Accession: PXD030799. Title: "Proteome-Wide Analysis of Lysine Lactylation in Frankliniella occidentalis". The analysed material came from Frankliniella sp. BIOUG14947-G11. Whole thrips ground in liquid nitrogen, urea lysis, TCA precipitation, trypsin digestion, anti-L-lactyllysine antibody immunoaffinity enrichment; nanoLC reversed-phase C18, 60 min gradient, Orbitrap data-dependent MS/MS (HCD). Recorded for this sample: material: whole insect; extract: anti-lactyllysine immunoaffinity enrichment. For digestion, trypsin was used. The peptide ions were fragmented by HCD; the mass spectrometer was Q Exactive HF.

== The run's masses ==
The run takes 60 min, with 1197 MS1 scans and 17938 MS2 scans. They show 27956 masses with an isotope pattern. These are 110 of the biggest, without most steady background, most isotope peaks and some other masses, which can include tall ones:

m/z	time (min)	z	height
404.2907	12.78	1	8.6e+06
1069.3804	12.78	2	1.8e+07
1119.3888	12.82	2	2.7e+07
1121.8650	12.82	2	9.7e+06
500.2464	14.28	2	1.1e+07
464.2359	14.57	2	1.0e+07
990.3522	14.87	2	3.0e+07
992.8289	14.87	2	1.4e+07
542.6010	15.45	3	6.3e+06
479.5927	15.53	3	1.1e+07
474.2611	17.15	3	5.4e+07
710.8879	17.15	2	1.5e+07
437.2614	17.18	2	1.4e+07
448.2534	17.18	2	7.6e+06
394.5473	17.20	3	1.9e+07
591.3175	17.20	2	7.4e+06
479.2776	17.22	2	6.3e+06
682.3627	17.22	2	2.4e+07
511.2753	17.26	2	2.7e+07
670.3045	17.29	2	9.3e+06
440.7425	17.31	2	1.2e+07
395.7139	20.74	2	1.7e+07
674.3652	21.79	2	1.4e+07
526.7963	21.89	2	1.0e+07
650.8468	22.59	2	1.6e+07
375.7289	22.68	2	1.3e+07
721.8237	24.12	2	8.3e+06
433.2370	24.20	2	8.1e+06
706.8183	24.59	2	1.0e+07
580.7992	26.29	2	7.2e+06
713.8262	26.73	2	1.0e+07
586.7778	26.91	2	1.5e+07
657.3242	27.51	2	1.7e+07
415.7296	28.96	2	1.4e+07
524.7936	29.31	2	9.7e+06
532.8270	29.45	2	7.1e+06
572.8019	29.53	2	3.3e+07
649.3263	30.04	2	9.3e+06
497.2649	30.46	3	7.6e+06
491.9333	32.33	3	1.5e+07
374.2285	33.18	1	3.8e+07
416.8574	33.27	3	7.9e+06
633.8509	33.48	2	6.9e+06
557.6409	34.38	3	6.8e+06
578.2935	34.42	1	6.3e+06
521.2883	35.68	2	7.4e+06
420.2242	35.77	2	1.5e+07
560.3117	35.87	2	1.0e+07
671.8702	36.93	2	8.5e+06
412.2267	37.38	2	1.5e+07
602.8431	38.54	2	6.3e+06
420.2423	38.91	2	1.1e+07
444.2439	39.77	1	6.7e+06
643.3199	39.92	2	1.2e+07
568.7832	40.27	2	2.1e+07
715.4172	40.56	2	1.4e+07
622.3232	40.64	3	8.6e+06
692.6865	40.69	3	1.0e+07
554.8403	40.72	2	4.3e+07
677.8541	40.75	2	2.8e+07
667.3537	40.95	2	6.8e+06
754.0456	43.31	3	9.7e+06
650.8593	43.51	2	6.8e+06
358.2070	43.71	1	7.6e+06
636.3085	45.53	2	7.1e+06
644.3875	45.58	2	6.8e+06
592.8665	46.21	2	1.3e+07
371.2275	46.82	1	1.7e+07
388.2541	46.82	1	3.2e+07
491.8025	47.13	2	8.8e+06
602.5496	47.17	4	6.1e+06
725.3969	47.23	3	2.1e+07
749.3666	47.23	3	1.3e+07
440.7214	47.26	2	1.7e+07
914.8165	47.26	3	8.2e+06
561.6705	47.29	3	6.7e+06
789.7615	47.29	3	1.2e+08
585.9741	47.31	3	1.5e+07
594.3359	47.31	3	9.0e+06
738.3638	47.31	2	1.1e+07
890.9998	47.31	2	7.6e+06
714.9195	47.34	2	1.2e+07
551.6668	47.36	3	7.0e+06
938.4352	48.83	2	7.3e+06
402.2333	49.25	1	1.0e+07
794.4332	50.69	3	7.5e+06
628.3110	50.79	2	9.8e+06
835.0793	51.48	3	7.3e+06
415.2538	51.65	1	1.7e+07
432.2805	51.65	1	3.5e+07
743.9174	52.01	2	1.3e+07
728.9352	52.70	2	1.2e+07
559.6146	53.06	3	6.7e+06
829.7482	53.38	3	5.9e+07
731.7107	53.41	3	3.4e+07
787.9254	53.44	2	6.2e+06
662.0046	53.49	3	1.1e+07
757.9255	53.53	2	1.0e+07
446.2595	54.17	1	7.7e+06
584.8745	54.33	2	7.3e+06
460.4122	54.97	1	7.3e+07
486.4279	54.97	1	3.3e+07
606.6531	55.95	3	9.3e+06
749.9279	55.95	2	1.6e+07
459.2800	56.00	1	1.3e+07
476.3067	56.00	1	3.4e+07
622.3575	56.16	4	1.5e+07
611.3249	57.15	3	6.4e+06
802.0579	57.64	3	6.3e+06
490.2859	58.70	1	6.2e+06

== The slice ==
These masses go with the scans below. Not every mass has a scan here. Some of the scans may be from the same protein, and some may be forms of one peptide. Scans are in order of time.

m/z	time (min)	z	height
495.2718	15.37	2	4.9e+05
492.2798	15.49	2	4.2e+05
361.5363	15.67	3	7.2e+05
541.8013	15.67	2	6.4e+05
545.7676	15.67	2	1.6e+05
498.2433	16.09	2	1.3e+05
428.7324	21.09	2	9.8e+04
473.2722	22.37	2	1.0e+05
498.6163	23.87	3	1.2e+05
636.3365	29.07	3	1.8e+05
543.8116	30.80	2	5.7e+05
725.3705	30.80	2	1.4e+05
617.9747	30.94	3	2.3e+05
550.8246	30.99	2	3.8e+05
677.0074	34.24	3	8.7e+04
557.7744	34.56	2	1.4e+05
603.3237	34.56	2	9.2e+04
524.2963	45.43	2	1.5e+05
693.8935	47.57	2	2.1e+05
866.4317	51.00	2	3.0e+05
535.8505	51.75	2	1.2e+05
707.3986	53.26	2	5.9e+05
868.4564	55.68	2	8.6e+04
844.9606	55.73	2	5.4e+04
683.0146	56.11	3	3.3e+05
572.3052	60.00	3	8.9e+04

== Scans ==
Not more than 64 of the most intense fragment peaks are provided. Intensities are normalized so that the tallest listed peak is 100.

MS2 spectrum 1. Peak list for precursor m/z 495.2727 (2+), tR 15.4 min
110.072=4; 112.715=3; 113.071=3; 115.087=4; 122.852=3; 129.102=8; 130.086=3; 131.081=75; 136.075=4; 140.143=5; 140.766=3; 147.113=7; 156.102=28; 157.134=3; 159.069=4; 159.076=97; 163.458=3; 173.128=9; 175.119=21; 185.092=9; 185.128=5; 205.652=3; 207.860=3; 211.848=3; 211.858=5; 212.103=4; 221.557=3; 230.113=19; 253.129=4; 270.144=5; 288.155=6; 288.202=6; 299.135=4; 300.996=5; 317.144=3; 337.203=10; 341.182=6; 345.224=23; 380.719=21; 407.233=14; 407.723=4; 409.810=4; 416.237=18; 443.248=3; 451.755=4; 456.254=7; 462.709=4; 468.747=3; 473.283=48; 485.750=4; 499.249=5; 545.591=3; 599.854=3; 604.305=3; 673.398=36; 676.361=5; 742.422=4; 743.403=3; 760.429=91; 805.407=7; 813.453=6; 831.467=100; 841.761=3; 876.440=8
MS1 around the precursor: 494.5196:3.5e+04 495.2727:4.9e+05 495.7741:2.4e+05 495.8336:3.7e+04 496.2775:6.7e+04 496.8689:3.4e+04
Proposed peptides:
1. SAASK(+72.02)QGIR - highly likely
Protein: phosphoglucomutase (alpha-D-glucose-1,6-bisphosphate-dependent) (LOC113216737, A0A6J1TGC4, Frankliniella occidentalis)
Matched peaks: y(1)+ +R (175.119); y(2)+ +I (288.202); y(3)+ +G (345.224); y(4)+ +Q (473.283); y(5)+ +K(+72.02) (673.398); y(5)++ (337.203); y(6)+ +S (760.429); y(6)++ (380.719); y(7)+ +A (831.467); y(7)++ (416.237); y(8)++ +A (451.755); b(2)+ +SA (159.076); b(3)+ +A (230.113); b(4)+ +S (317.144); y(4)-NH3+ (456.254); y(6)-H2O+ (742.422); y(6)-NH3+ (743.403); y(7)-H2O+ (813.453); y(7)-H2O++ (407.233); y(7)-NH3++ (407.723); b(3)-H2O+ (212.103); b(4)-H2O+ (299.135); b(5)-H2O+ (499.249); a(2)+ (131.081); internal-SK(+72.02)-H2O (270.144); internal-SK(+72.02) (288.155)

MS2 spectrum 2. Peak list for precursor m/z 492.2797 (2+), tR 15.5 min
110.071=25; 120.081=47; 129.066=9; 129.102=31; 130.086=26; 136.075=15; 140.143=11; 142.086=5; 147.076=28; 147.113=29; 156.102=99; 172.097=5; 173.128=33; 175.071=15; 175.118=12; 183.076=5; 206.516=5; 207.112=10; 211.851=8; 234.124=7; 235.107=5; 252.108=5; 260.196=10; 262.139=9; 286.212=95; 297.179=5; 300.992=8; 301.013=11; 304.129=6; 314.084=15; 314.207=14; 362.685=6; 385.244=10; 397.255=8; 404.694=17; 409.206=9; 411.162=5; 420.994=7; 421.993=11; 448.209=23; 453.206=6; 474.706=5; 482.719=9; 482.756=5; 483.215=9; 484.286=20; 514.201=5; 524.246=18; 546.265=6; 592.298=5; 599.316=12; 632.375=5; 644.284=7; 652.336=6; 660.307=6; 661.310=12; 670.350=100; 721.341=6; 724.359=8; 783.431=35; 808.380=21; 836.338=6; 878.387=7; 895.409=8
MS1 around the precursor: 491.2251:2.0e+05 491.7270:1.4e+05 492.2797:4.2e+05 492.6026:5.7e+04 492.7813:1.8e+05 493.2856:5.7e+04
Proposed peptides:
1. K(+72.02)LADSHLK - highly likely
Protein: Globin-1 subunit beta (LOC113205635, A0A6J1S901, Frankliniella occidentalis)
Matched peaks: y(1)+ +K (147.113); y(2)+ +L (260.196); y(3)+ +H (397.255); y(4)+ +S (484.286); y(5)+ +D (599.316); y(6)+ +A (670.350); y(7)+ +L (783.431); b(2)+ +K(+72.02)L (314.207); b(3)+ +A (385.244); b(6)+ +DSH (724.359); b(6)++ (362.685); y(1)-H2O+ (129.102); y(1)-NH3+ (130.086); y(6)-H2O+ (652.336); b(2)-NH3+ (297.179); a(1)+ (173.128); a(2)+ (286.212); internal-ADSH (411.162); internal-DSHL (453.206); imm(H) (110.071)

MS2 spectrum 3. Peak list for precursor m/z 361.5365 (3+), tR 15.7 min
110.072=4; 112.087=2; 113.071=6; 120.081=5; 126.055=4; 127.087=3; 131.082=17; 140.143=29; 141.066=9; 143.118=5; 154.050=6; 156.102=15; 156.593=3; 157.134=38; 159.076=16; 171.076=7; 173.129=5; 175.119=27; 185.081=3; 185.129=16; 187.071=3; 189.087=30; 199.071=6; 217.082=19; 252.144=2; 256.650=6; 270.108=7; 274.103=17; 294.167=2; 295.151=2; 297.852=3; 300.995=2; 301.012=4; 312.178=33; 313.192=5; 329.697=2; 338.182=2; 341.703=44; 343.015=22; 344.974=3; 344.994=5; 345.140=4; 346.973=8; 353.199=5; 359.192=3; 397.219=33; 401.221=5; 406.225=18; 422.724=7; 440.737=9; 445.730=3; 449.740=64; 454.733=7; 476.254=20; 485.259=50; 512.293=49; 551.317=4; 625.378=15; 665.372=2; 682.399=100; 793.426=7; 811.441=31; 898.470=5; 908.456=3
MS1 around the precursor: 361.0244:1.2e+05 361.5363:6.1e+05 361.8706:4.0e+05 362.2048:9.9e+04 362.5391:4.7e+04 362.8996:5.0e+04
Proposed peptides:
1. IASEGLK(+72.02)HR - highly likely
Protein: Small ribosomal subunit protein eS1 (LOC113210575, A0A6J1SU74, Frankliniella occidentalis)
Matched peaks: y(1)+ +R (175.119); y(2)+ +H (312.178); y(2)++ (156.593); y(3)+ +K(+72.02) (512.293); y(3)++ (256.650); y(4)+ +L (625.378); y(4)++ (313.192); y(5)+ +G (682.399); y(5)++ (341.703); y(6)+ +E (811.441); y(6)++ (406.225); y(7)+ +S (898.470); y(7)++ (449.740); y(8)++ +A (485.259); b(2)+ +IA (185.129); y(2)-H2O+ (294.167); y(2)-NH3+ (295.151); y(5)-NH3+ (665.372); y(6)-H2O+ (793.426); y(6)-H2O++ (397.219); y(7)-H2O++ (440.737); y(8)-H2O++ (476.254); a(2)+ (157.134); internal-AS-CO (131.082); internal-AS-H2O (141.066); internal-AS (159.076); internal-EG (187.071); internal-SE-CO (189.087); internal-SE-H2O (199.071); internal-SE (217.082); internal-SEG (274.103); internal-K(+72.02)H (338.182); internal-ASEG (345.140); imm(H) (110.072); imm(R-NH3) (112.087)

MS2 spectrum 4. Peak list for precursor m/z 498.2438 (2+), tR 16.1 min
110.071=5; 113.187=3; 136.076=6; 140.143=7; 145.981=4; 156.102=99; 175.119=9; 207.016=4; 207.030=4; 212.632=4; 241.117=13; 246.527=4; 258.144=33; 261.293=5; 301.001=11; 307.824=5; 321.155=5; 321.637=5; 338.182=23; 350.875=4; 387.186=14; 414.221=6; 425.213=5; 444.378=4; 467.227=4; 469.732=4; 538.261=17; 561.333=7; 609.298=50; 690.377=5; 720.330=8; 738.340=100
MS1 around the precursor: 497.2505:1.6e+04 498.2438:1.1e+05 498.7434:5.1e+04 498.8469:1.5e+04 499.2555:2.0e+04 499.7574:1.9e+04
Proposed peptides:
1. GK(+72.02)EAAEYR - highly likely
Protein: Globin-1 subunit beta (LOC113205635, A0A6J1S901, Frankliniella occidentalis)
Matched peaks: y(1)+ +R (175.119); y(2)+ +Y (338.182); y(3)+ +E (467.227); y(4)+ +A (538.261); y(5)+ +A (609.298); y(6)+ +E (738.340); y(7)++ +K(+72.02) (469.732); b(2)+ +GK(+72.02) (258.144); b(3)+ +E (387.186); y(2)-NH3+ (321.155); y(6)-H2O+ (720.330); b(2)-NH3+ (241.117); imm(Y) (136.076)

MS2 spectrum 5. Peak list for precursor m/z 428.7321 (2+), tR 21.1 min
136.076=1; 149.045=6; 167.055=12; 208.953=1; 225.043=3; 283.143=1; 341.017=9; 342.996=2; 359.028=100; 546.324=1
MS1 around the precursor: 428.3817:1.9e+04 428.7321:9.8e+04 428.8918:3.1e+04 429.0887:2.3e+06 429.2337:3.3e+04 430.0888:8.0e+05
Proposed peptides:
1. YFAAGK(+72.02)K - less likely
2. YFAAGKK(+72.02) - less likely
The site of the modification is ambiguous.
Protein: Protein disulfide-isomerase A6 homolog (LOC113213995, A0A6J1TBG6, Frankliniella occidentalis), if the peptide is right
Matched peaks, assuming the first: y(5)+ (546.324); a(2)+ (283.143); imm(Y) (136.076)

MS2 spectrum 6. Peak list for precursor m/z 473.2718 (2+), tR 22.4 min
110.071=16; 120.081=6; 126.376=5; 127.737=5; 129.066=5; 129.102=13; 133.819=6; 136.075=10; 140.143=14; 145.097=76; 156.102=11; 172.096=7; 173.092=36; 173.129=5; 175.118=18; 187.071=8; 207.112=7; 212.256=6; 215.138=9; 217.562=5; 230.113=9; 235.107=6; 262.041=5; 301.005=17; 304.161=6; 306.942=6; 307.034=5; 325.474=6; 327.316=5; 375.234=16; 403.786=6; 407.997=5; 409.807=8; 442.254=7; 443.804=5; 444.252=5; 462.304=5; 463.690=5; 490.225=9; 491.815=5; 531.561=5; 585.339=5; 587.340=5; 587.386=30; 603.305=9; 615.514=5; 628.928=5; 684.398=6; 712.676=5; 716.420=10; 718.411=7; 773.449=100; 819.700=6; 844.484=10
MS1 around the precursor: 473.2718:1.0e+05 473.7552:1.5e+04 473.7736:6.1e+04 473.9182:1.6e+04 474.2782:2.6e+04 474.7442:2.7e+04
Proposed peptides:
1. TAGELVK(+72.02)R - highly likely
Protein: Coatomer subunit gamma (LOC113213414, A0A6J1T9B5, Frankliniella occidentalis)
Matched peaks: y(1)+ +R (175.118); y(2)+ +K(+72.02) (375.234); y(4)+ +LV (587.386); y(6)+ +GE (773.449); y(7)+ +A (844.484); b(2)+ +TA (173.092); b(3)+ +G (230.113); a(2)+ (145.097); internal-AG (129.066); internal-GE (187.071)

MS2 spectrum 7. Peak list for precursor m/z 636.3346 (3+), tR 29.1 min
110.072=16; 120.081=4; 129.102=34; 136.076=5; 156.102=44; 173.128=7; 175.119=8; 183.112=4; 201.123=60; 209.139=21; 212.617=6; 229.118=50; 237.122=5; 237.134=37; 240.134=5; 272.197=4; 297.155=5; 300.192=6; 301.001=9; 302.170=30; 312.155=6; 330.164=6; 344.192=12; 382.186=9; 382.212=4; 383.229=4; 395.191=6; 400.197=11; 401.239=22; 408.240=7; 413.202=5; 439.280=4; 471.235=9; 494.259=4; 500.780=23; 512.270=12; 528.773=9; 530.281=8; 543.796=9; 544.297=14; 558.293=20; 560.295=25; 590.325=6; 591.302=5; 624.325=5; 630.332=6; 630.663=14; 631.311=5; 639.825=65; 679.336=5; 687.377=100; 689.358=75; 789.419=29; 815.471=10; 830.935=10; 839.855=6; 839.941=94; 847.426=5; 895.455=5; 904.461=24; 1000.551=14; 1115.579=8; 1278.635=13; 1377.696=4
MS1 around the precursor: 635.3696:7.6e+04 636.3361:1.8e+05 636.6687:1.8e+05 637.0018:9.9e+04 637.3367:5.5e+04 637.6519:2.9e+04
Proposed peptides:
1. VETK(+72.02)VYDGQKPGTSGLR - highly likely
Protein: phosphoglucomutase (alpha-D-glucose-1,6-bisphosphate-dependent) (LOC113216737, A0A6J1TGC4, Frankliniella occidentalis)
Matched peaks: y(1)+ +R (175.119); y(6)+ (590.325); y(7)+ +P (687.377); y(7)++ (344.192); y(8)+ +K (815.471); y(8)++ (408.240); y(10)+ +GQ (1000.551); y(10)++ (500.780); y(11)+ +D (1115.579); y(11)++ (558.293); y(12)+ +Y (1278.635); y(12)++ (639.825); y(13)++ +V (689.358); y(14)++ +K(+72.02) (789.419); y(15)++ +T (839.941); y(15)+++ (560.295); y(16)++ +E (904.461); b(2)+ +VE (229.118); b(3)+ +T (330.164); b(4)+ +K(+72.02) (530.281); y(12)-NH3++ (631.311); y(15)-H2O++ (830.935); y(16)-H2O++ (895.455); b(3)-H2O+ (312.155); b(4)-H2O+ (512.270); b(12)-NH3++ (679.336); a(2)+ (201.123); a(3)+ (302.170); p-H2O+++ (630.332); p-NH3+++ (630.663); internal-K(+72.02)V-CO (272.197); internal-K(+72.02)V (300.192); internal-TK(+72.02)V-H2O (383.229); internal-TK(+72.02)V (401.239); imm(Y) (136.076)

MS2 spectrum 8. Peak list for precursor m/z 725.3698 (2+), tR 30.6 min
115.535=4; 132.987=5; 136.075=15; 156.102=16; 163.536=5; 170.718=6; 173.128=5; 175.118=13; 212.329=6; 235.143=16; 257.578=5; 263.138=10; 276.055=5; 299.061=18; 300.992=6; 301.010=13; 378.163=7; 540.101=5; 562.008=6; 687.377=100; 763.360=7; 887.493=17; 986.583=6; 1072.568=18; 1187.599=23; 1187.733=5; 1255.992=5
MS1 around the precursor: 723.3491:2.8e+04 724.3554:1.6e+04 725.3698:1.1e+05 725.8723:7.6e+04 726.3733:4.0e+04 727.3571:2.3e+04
Proposed peptides:
1. VYDGQK(+72.02)PGTSGLR - about even
Protein: phosphoglucomutase (alpha-D-glucose-1,6-bisphosphate-dependent) (LOC113216737, A0A6J1TGC4, Frankliniella occidentalis), if the peptide is right
Matched peaks: y(1)+ +R (175.118); y(7)+ (687.377); y(8)+ +K(+72.02) (887.493); y(10)+ +GQ (1072.568); y(11)+ +D (1187.599); b(2)+ +VY (263.138); b(3)+ +D (378.163); b(6)+ +GQK(+72.02) (763.360); a(2)+ (235.143); imm(Y) (136.075)

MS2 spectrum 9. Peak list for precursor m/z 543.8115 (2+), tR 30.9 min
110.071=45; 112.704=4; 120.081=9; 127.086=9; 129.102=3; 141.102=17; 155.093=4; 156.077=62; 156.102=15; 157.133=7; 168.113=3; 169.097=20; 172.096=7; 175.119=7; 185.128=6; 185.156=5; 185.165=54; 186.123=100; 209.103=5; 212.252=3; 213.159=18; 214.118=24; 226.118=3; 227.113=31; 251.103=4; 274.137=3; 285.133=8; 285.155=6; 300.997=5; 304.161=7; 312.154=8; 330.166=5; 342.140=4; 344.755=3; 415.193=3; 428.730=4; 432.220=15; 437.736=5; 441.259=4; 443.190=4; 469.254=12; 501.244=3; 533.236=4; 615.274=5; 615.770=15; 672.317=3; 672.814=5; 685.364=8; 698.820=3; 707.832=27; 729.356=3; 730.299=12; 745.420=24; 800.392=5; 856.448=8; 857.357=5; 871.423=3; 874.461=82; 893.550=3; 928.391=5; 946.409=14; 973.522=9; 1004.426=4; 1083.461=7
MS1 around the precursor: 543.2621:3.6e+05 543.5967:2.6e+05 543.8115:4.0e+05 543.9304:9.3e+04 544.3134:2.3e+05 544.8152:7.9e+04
Proposed peptides:
1. LVEK(+72.02)LQER - highly likely
Protein: Translationally-controlled tumor protein homolog (LOC113212417, A0A6J1T1L3, Frankliniella occidentalis)
Matched peaks: y(1)+ +R (175.119); y(2)+ +E (304.161); y(3)+ +Q (432.220); y(5)+ +K(+72.02)L (745.420); y(6)+ +E (874.461); y(6)++ (437.736); y(7)+ +V (973.522); b(2)+ +LV (213.159); y(3)-NH3+ (415.193); y(6)-H2O+ (856.448); y(6)-H2O++ (428.730); a(2)+ (185.165)

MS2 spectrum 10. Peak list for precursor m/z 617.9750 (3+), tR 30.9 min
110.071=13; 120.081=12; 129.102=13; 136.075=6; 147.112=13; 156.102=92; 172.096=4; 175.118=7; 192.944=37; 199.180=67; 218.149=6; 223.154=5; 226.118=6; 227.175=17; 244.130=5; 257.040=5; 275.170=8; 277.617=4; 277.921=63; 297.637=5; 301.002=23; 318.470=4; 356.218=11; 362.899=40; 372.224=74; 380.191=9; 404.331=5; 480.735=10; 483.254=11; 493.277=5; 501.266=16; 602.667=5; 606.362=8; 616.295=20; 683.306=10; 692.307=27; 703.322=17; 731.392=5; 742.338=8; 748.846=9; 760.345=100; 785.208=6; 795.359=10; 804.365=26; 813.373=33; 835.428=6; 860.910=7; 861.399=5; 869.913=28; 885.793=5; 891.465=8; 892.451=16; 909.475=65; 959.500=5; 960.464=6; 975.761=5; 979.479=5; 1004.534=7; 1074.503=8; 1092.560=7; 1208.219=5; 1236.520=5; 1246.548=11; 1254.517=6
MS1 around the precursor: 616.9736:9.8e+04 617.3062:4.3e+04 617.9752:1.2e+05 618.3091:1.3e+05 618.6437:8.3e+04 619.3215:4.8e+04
Proposed peptides:
1. LLELHGDGGK(+72.02)GSDEPGAK - highly likely
Protein: Small ribosomal subunit protein eS1 (LOC113210575, A0A6J1SU74, Frankliniella occidentalis)
Matched peaks: y(1)+ +K (147.112); y(2)+ +A (218.149); y(3)+ +G (275.170); y(4)+ +P (372.224); y(5)+ +E (501.266); y(6)+ +D (616.295); y(7)+ +S (703.322); y(8)+ +G (760.345); y(9)+ +K(+72.02) (960.464); y(9)++ (480.735); y(11)+ +GG (1074.503); y(13)+ +GD (1246.548); y(14)++ +H (692.307); y(15)++ +L (748.846); y(16)++ +E (813.373); y(17)++ +L (869.913); b(2)+ +LL (227.175); b(3)+ +E (356.218); b(5)+ +LH (606.362); b(8)+ +GDG (835.428); b(9)+ +G (892.451); b(10)+ +K(+72.02) (1092.560); y(1)-H2O+ (129.102); y(5)-H2O+ (483.254); y(8)-H2O+ (742.338); y(14)-H2O++ (683.306); y(16)-H2O++ (804.365); y(17)-H2O++ (860.910); y(17)-NH3++ (861.399); a(2)+ (199.180); internal-PGA (226.118); internal-ELH (380.191); internal-LELH (493.277); imm(H) (110.071)

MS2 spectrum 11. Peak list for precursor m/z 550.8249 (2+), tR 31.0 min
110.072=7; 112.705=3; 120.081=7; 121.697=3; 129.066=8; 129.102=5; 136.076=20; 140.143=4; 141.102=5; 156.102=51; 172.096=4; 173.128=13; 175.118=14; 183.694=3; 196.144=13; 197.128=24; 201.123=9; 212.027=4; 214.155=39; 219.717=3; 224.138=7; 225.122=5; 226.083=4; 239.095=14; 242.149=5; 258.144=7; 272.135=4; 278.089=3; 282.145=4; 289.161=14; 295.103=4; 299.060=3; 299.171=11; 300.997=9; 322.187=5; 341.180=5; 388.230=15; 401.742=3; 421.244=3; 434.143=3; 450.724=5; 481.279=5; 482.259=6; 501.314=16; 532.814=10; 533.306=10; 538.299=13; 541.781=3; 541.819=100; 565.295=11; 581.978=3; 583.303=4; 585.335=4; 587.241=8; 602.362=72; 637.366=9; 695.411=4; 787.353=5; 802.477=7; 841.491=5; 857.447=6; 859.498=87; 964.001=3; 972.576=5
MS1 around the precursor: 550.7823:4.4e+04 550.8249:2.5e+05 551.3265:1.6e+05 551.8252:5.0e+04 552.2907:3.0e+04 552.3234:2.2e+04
Proposed peptides:
1. QIGK(+72.02)TLVNR - highly likely
Protein: Small ribosomal subunit protein eS1 (LOC113210575, A0A6J1SU74, Frankliniella occidentalis)
Matched peaks: y(1)+ +R (175.118); y(2)+ +N (289.161); y(3)+ +V (388.230); y(4)+ +L (501.314); y(5)+ +T (602.362); y(6)+ +K(+72.02) (802.477); y(6)++ (401.742); y(7)+ +G (859.498); y(8)+ +I (972.576); b(2)+ +QI (242.149); b(3)+ +G (299.171); y(2)-NH3+ (272.135); y(5)-NH3+ (585.335); y(7)-H2O+ (841.491); y(7)-H2O++ (421.244); b(2)-H2O+ (224.138); b(2)-NH3+ (225.122); b(3)-NH3+ (282.145); b(4)-H2O+ (481.279); b(4)-NH3+ (482.259); b(5)-NH3+ (583.303); b(6)-H2O+ (695.411); a(2)+ (214.155); p-H2O++ (541.819); internal-GK(+72.02) (258.144)

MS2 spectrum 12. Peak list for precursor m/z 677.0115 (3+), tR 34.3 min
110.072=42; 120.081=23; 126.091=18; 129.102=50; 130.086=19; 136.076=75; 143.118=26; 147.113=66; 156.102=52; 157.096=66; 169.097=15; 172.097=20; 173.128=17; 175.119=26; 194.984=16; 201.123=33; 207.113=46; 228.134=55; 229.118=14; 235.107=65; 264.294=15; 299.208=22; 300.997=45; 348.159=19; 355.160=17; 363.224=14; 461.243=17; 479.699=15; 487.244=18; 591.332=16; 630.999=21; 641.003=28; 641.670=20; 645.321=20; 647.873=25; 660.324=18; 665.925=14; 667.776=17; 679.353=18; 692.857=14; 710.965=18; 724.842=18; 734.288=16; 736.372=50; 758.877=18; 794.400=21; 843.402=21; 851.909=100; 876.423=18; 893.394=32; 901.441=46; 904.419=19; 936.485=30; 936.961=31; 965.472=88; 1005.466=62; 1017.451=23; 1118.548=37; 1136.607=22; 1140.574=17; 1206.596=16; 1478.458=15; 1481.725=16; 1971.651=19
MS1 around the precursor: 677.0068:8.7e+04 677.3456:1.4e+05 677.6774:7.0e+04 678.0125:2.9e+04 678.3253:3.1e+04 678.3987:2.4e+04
Proposed peptides:
1. VGAVDADQHK(+72.02)SLGGQYGVR - highly likely
Protein: Protein disulfide-isomerase A6 homolog (LOC113213995, A0A6J1TBG6, Frankliniella occidentalis)
Matched peaks: y(1)+ +R (175.119); y(6)+ (679.353); y(7)+ +G (736.372); y(9)+ +SL (936.485); y(10)+ +K(+72.02) (1136.607); y(13)++ +DQH (758.877); y(14)++ +A (794.400); y(15)++ +D (851.909); y(16)++ +V (901.441); y(17)++ +A (936.961); y(18)++ +G (965.472); b(2)+ +VG (157.096); b(3)+ +A (228.134); y(12)-NH3++ (692.857); y(15)-NH3++ (843.402); a(2)+ (129.102); internal-SL-CO (173.128); internal-SL (201.123); imm(H) (110.072); imm(Y) (136.076)

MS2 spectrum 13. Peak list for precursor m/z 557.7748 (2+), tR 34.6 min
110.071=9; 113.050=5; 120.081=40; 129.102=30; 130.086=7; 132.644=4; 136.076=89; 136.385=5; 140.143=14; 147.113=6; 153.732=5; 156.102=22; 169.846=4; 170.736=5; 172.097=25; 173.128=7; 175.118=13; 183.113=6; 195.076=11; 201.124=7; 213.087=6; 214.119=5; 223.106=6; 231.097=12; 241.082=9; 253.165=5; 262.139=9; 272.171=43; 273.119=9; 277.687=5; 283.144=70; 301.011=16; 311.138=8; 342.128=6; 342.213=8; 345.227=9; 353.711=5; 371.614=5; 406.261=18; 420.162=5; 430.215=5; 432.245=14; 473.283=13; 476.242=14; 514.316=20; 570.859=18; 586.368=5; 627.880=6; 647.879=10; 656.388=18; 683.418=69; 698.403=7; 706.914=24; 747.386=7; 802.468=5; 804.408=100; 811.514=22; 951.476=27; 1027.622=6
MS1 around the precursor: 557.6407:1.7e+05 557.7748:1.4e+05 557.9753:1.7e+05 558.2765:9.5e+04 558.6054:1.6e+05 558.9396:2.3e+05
Proposed peptides:
1. YFGK(+72.02)DAVDK - highly likely
Protein: phosphoglucomutase (alpha-D-glucose-1,6-bisphosphate-dependent) (LOC113216737, A0A6J1TGC4, Frankliniella occidentalis)
Matched peaks: y(1)+ +K (147.113); y(2)+ +D (262.139); y(4)+ +AV (432.245); y(6)+ +K(+72.02)D (747.386); y(7)+ +G (804.408); y(8)+ +F (951.476); y(8)++ (476.242); b(2)+ +YF (311.138); y(1)-H2O+ (129.102); y(1)-NH3+ (130.086); a(2)+ (283.144); imm(F) (120.081); imm(Y) (136.076)

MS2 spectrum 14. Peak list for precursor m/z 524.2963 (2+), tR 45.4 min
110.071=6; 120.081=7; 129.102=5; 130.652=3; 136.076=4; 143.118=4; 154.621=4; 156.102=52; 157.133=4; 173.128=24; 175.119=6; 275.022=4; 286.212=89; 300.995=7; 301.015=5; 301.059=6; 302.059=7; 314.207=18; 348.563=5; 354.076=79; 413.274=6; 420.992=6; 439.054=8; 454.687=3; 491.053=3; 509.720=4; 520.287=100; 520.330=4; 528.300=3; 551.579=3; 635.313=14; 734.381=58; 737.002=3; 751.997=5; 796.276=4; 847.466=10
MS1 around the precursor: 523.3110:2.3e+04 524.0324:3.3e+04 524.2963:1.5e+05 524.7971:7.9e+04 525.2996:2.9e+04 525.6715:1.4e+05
Proposed peptides:
1. K(+72.02)IVDPFTR - highly likely
Protein: Small ribosomal subunit protein eS1 (LOC113210575, A0A6J1SU74, Frankliniella occidentalis)
Matched peaks: y(1)+ +R (175.119); y(4)+ +PFT (520.287); y(5)+ +D (635.313); y(6)+ +V (734.381); y(7)+ +I (847.466); b(2)+ +K(+72.02)I (314.207); b(3)+ +V (413.274); b(4)+ +D (528.300); a(1)+ (173.128); a(2)+ (286.212); imm(F) (120.081)

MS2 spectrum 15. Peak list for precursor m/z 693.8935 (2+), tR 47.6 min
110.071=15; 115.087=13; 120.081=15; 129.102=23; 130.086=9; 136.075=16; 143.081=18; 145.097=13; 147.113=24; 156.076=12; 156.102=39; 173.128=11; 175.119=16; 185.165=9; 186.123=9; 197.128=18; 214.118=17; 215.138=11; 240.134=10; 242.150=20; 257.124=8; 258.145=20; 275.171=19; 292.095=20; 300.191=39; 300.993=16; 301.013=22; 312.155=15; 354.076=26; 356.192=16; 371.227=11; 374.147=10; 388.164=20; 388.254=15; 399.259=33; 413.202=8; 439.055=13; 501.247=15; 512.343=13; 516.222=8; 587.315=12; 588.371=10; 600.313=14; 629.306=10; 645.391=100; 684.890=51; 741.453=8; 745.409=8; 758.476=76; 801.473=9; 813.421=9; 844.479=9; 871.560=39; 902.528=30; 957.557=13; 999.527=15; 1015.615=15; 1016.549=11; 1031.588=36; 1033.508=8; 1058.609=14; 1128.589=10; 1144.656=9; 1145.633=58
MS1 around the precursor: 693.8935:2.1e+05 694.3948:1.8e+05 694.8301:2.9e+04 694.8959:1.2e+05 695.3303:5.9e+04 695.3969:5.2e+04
Proposed peptides:
1. AAAEAASGRK(+86.04)QLK - less likely
Protein: Syntaxin-1A (KUF71_020637, A0AAE1GY36, Frankliniella fusca), if the peptide is right
Matched peaks: y(1)+ +K (147.113); y(3)+ +QL (388.254); y(5)+ +RK(+86.04) (758.476); y(7)+ +SG (902.528); b(2)+ +AA (143.081); b(3)+ +A (214.118); b(10)+ (999.527); y(1)-H2O+ (129.102); y(1)-NH3+ (130.086); y(3)-NH3+ (371.227); y(5)-NH3+ (741.453); a(2)+ (115.087); a(3)+ (186.123); p-H2O++ (684.890)

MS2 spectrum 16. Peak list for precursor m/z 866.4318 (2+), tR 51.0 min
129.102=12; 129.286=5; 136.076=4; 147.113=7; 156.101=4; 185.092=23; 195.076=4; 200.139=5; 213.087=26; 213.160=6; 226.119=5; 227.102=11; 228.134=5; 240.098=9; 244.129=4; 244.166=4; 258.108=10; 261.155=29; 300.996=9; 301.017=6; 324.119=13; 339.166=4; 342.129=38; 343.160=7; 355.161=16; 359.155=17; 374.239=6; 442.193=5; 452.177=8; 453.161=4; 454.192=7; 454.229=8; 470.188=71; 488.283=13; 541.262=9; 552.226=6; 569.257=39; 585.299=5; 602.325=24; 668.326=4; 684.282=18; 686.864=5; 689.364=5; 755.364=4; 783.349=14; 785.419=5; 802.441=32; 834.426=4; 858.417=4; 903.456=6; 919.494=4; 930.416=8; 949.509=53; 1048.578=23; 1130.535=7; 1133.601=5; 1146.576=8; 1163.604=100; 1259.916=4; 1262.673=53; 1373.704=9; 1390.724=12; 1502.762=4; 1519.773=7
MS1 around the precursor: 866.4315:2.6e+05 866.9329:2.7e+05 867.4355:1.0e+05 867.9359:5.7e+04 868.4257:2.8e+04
Proposed peptides:
1. DPEQVDVFK(+72.02)NNINK - highly likely
Protein: Translationally-controlled tumor protein homolog (LOC113212417, A0A6J1T1L3, Frankliniella occidentalis)
Matched peaks: y(1)+ +K (147.113); y(2)+ +N (261.155); y(3)+ +I (374.239); y(4)+ +N (488.283); y(5)+ +N (602.325); y(6)+ +K(+72.02) (802.441); y(7)+ +F (949.509); y(8)+ +V (1048.578); y(9)+ +D (1163.604); y(10)+ +V (1262.673); y(11)+ +Q (1390.724); y(12)+ +E (1519.773); b(2)+ +DP (213.087); b(3)+ +E (342.129); b(4)+ +Q (470.188); b(5)+ +V (569.257); b(6)+ +D (684.282); b(7)+ +V (783.349); b(8)+ +F (930.416); b(9)+ +K(+72.02) (1130.535); y(1)-H2O+ (129.102); y(2)-NH3+ (244.129); y(5)-NH3+ (585.299); y(6)-NH3+ (785.419); y(9)-NH3+ (1146.576); y(11)-NH3+ (1373.704); y(11)-H2O++ (686.864); b(2)-H2O+ (195.076); b(3)-H2O+ (324.119); b(4)-H2O+ (452.177); b(4)-NH3+ (453.161); b(5)-NH3+ (552.226); a(2)+ (185.092); a(4)+ (442.193); a(5)+ (541.262); internal-QV-CO (200.139); internal-PE (227.102); internal-QV (228.134); internal-EQ-H2O (240.098); internal-EQ (258.108); internal-QVD (343.160); internal-PEQ (355.161); internal-PEQV (454.229); internal-PEQVDV (668.326)

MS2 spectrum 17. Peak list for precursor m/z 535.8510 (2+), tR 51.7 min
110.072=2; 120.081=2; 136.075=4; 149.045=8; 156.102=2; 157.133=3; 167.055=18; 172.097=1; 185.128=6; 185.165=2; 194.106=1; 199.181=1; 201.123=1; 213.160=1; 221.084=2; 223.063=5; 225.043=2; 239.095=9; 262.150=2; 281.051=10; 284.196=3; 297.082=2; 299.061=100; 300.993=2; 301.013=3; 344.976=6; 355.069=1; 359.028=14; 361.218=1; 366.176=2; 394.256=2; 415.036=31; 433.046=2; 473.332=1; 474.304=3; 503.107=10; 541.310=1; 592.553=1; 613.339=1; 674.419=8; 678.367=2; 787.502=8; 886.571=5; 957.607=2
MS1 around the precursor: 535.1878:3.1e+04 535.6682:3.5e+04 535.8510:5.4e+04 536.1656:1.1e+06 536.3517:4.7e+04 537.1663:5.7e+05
Proposed peptides:
1. LAVIK(+72.02)LVSR - about even
Protein: Coatomer subunit gamma (LOC113213414, A0A6J1T9B5, Frankliniella occidentalis), if the peptide is right
Matched peaks: y(2)+ +SR (262.150); y(3)+ +V (361.218); y(4)+ +L (474.304); y(5)+ +K(+72.02) (674.419); y(6)+ +I (787.502); y(6)++ (394.256); y(7)+ +V (886.571); y(8)+ +A (957.607); b(2)+ +LA (185.128); b(3)+ +V (284.196); a(2)+ (157.133)

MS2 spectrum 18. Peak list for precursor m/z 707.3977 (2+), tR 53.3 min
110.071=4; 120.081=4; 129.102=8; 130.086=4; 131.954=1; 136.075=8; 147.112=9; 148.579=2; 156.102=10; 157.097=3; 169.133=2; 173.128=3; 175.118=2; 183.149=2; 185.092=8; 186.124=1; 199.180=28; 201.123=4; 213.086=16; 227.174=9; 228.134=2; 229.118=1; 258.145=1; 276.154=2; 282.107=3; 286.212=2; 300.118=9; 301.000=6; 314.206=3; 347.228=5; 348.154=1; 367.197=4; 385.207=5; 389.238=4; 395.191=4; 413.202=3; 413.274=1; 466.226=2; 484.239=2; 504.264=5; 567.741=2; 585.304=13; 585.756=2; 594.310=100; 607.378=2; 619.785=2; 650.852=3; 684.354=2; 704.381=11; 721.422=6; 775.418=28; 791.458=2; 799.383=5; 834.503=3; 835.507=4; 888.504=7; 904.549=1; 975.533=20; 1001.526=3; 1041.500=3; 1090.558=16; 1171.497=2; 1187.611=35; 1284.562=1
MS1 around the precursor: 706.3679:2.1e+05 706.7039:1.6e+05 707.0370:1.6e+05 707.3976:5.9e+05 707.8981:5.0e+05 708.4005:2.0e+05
Proposed peptides:
1. LLPDSIAK(+72.02)DIEK - highly likely
Protein: Small ribosomal subunit protein eS1 (LOC113210575, A0A6J1SU74, Frankliniella occidentalis)
Matched peaks: y(1)+ +K (147.112); y(2)+ +E (276.154); y(3)+ +I (389.238); y(4)+ +D (504.264); y(5)+ +K(+72.02) (704.381); y(6)+ +A (775.418); y(7)+ +I (888.504); y(8)+ +S (975.533); y(9)+ +D (1090.558); y(10)+ +P (1187.611); y(10)++ (594.310); y(11)++ +L (650.852); b(2)+ +LL (227.174); y(1)-H2O+ (129.102); y(1)-NH3+ (130.086); y(2)-H2O+ (258.145); y(10)-H2O++ (585.304); a(2)+ (199.180); internal-SI-CO (173.128); internal-PD-CO (185.092); internal-SI (201.123); internal-PD (213.086); internal-DI (229.118); internal-PDS-H2O (282.107); internal-PDS (300.118); internal-LPDS (413.202); internal-PDSIA (484.239); internal-PDSIAK(+72.02) (684.354)

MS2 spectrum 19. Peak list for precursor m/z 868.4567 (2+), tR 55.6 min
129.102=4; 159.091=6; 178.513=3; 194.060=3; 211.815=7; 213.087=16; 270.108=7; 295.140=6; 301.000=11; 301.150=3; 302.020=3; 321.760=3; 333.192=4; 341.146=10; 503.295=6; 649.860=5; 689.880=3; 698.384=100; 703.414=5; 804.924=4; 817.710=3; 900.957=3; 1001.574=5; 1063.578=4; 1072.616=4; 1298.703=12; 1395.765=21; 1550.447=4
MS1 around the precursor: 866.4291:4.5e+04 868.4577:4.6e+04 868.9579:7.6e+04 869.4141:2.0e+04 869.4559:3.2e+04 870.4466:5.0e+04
Proposed peptides:
1. AGPDPPEAANIK(+72.02)GIWK - about even
Protein: ATP synthase membrane subunit K, mitochondrial (LOC113205582, A0A6J1SCP0, Frankliniella occidentalis), if the peptide is right
Matched peaks: y(2)+ +WK (333.192); y(4)+ +GI (503.295); y(5)+ +K(+72.02) (703.414); y(8)+ +ANI (1001.574); y(9)+ +A (1072.616); y(11)+ +PE (1298.703); y(11)++ (649.860); y(12)+ +P (1395.765); y(12)++ (698.384); b(4)+ (341.146); y(1)-H2O+ (129.102); internal-PD (213.087); internal-GPD (270.108); imm(W) (159.091)

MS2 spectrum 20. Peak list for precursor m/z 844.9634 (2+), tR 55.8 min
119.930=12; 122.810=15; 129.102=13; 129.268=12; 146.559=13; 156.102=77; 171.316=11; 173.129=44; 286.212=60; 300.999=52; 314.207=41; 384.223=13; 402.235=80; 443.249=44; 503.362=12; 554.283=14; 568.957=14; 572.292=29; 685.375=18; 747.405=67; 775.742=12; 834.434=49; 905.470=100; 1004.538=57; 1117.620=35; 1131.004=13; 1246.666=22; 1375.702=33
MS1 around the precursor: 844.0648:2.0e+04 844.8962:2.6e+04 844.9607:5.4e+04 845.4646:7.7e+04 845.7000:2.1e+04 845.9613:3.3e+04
Proposed peptides:
1. K(+72.02)LEELVASPTFPGTK - highly likely
Protein: phosphoglucomutase (alpha-D-glucose-1,6-bisphosphate-dependent) (LOC113216737, A0A6J1TGC4, Frankliniella occidentalis)
Matched peaks: y(4)+ (402.235); y(7)+ +PTF (747.405); y(8)+ +S (834.434); y(9)+ +A (905.470); y(10)+ +V (1004.538); y(11)+ +L (1117.620); y(12)+ +E (1246.666); y(13)+ +E (1375.702); b(2)+ +K(+72.02)L (314.207); b(3)+ +E (443.249); b(4)+ +E (572.292); b(5)+ +L (685.375); y(1)-H2O+ (129.102); y(4)-H2O+ (384.223); b(4)-H2O+ (554.283); a(1)+ (173.129); a(2)+ (286.212)

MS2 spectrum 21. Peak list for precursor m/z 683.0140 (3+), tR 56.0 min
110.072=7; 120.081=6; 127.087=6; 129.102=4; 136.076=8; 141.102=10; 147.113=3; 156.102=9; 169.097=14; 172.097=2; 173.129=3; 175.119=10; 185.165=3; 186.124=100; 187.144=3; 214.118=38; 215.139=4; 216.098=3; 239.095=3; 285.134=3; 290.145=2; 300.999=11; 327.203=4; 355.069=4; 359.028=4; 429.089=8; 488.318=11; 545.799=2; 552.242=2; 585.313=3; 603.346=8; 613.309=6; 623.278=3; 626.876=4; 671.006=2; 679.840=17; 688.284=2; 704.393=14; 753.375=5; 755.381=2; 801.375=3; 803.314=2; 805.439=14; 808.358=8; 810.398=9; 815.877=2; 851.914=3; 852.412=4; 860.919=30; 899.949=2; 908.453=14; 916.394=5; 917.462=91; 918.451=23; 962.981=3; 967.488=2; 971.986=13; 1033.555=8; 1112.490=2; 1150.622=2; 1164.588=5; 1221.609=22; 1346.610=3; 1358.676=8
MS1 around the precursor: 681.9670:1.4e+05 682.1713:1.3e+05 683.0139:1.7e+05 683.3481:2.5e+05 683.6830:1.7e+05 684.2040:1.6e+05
Proposed peptides:
1. NVLTNFHGMDLTTDK(+72.02)LR - highly likely
Protein: Small ribosomal subunit protein eS1 (LOC113210575, A0A6J1SU74, Frankliniella occidentalis)
Matched peaks: y(1)+ +R (175.119); y(3)+ +K(+72.02)L (488.318); y(4)+ +D (603.346); y(5)+ +T (704.393); y(6)+ +T (805.439); y(8)+ +DL (1033.555); y(9)+ +M (1164.588); y(10)+ +G (1221.609); y(11)+ +H (1358.676); y(11)++ (679.840); y(12)++ +F (753.375); y(13)++ +N (810.398); y(14)++ +T (860.919); y(15)++ +L (917.462); b(2)+ +NV (214.118); b(3)+ +L (327.203); y(14)-H2O++ (851.914); y(14)-NH3++ (852.412); y(15)-H2O++ (908.453); b(10)-NH3+ (1112.490); a(2)+ (186.124); internal-LT-CO (187.144); internal-LT (215.139); internal-TN (216.098); internal-FH (285.134); imm(H) (110.072); imm(F) (120.081)

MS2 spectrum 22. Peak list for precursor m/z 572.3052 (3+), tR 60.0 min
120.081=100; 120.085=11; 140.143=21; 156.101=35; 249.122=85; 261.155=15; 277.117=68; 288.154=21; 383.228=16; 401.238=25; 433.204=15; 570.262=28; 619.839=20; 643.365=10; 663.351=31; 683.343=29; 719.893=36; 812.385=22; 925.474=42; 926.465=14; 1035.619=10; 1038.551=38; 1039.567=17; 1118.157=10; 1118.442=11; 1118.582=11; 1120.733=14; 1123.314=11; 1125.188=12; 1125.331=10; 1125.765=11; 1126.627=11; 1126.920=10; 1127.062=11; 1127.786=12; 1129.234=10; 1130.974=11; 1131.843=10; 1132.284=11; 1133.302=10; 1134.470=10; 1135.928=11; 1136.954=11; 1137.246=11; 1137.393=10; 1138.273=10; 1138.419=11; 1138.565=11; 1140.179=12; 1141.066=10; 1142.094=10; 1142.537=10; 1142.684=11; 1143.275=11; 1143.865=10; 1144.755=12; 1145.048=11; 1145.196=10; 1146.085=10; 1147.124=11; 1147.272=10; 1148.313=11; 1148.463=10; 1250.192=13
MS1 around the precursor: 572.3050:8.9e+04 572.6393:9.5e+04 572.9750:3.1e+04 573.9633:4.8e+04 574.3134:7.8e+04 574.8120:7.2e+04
Proposed peptides:
1. FELSK(+72.02)LLELHGDGGK - highly likely
Protein: Small ribosomal subunit protein eS1 (LOC113210575, A0A6J1SU74, Frankliniella occidentalis)
Matched peaks: y(3)+ +GGK (261.155); y(5)+ +GD (433.204); y(6)+ +H (570.262); y(7)+ +L (683.343); y(8)+ +E (812.385); y(9)+ +L (925.474); y(10)+ +L (1038.551); y(11)++ +K(+72.02) (619.839); y(12)++ +S (663.351); y(13)++ +L (719.893); b(2)+ +FE (277.117); a(2)+ (249.122); internal-SK(+72.02) (288.154); internal-LSK(+72.02)-H2O (383.228); internal-LSK(+72.02) (401.238); imm(F) (120.081)

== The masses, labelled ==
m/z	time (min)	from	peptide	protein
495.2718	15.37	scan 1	SAASK(+72.02)QGIR	phosphoglucomutase (alpha-D-glucose-1,6-bisphosphate-dependent) (A0A6J1TGC4)
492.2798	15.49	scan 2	K(+72.02)LADSHLK	Globin-1 subunit beta (A0A6J1S901)
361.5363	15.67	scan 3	IASEGLK(+72.02)HR	Small ribosomal subunit protein eS1 (A0A6J1SU74)
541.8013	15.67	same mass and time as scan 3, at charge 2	IASEGLK(+72.02)HR	Small ribosomal subunit protein eS1 (A0A6J1SU74)
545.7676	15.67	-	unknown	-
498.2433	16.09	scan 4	GK(+72.02)EAAEYR	Globin-1 subunit beta (A0A6J1S901)
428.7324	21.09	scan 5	YFAAGK(+72.02)K (only a guess)	Protein disulfide-isomerase A6 homolog (A0A6J1TBG6), if the peptide is right
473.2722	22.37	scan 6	TAGELVK(+72.02)R	Coatomer subunit gamma (A0A6J1T9B5)
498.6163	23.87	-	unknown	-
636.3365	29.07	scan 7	VETK(+72.02)VYDGQKPGTSGLR	phosphoglucomutase (alpha-D-glucose-1,6-bisphosphate-dependent) (A0A6J1TGC4)
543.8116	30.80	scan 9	LVEK(+72.02)LQER	Translationally-controlled tumor protein homolog (A0A6J1T1L3)
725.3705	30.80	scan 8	VYDGQK(+72.02)PGTSGLR (only a guess)	phosphoglucomutase (alpha-D-glucose-1,6-bisphosphate-dependent) (A0A6J1TGC4), if the peptide is right
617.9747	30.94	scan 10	LLELHGDGGK(+72.02)GSDEPGAK	Small ribosomal subunit protein eS1 (A0A6J1SU74)
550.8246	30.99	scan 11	QIGK(+72.02)TLVNR	Small ribosomal subunit protein eS1 (A0A6J1SU74)
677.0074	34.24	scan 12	VGAVDADQHK(+72.02)SLGGQYGVR	Protein disulfide-isomerase A6 homolog (A0A6J1TBG6)
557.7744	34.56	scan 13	YFGK(+72.02)DAVDK	phosphoglucomutase (alpha-D-glucose-1,6-bisphosphate-dependent) (A0A6J1TGC4)
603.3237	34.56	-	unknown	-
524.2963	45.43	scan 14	K(+72.02)IVDPFTR	Small ribosomal subunit protein eS1 (A0A6J1SU74)
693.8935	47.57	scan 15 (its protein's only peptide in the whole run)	AAAEAASGRK(+86.04)QLK (only a guess)	Syntaxin-1A (A0AAE1GY36), if the peptide is right (rests on one peptide)
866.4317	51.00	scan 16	DPEQVDVFK(+72.02)NNINK	Translationally-controlled tumor protein homolog (A0A6J1T1L3)
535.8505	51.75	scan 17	LAVIK(+72.02)LVSR (only a guess)	Coatomer subunit gamma (A0A6J1T9B5), if the peptide is right
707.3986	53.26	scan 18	LLPDSIAK(+72.02)DIEK	Small ribosomal subunit protein eS1 (A0A6J1SU74)
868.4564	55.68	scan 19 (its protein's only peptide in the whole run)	AGPDPPEAANIK(+72.02)GIWK (only a guess)	ATP synthase membrane subunit K, mitochondrial (A0A6J1SCP0), if the peptide is right (rests on one peptide)
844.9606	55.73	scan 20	K(+72.02)LEELVASPTFPGTK	phosphoglucomutase (alpha-D-glucose-1,6-bisphosphate-dependent) (A0A6J1TGC4)
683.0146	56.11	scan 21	NVLTNFHGMDLTTDK(+72.02)LR	Small ribosomal subunit protein eS1 (A0A6J1SU74)
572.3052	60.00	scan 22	FELSK(+72.02)LLELHGDGGK	Small ribosomal subunit protein eS1 (A0A6J1SU74)

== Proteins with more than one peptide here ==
- Scans 1, 7, 13 and 20: 4 peptides of phosphoglucomutase (alpha-D-glucose-1,6-bisphosphate-dependent) (LOC113216737, A0A6J1TGC4, Frankliniella occidentalis). These scans cover residues 8-24, 64-72, 439-453 and 478-486 of its 557 residues. Scan 8 may belong here too.
- Scans 2 and 4: 2 peptides of Globin-1 subunit beta (LOC113205635, A0A6J1S901, Frankliniella occidentalis). These scans cover residues 69-76 and 111-118 of its 174 residues.
- Scans 3, 10, 11, 14, 18, 21 and 22: 7 peptides of Small ribosomal subunit protein eS1 (LOC113210575, A0A6J1SU74, Frankliniella occidentalis). These scans cover residues 20-27, 43-51, 57-65, 98-114, 192-203 and 227-249 of its 264 residues.
- Scans 9 and 16: 2 peptides of Translationally-controlled tumor protein homolog (LOC113212417, A0A6J1T1L3, Frankliniella occidentalis). These scans cover residues 97-118 of its 172 residues.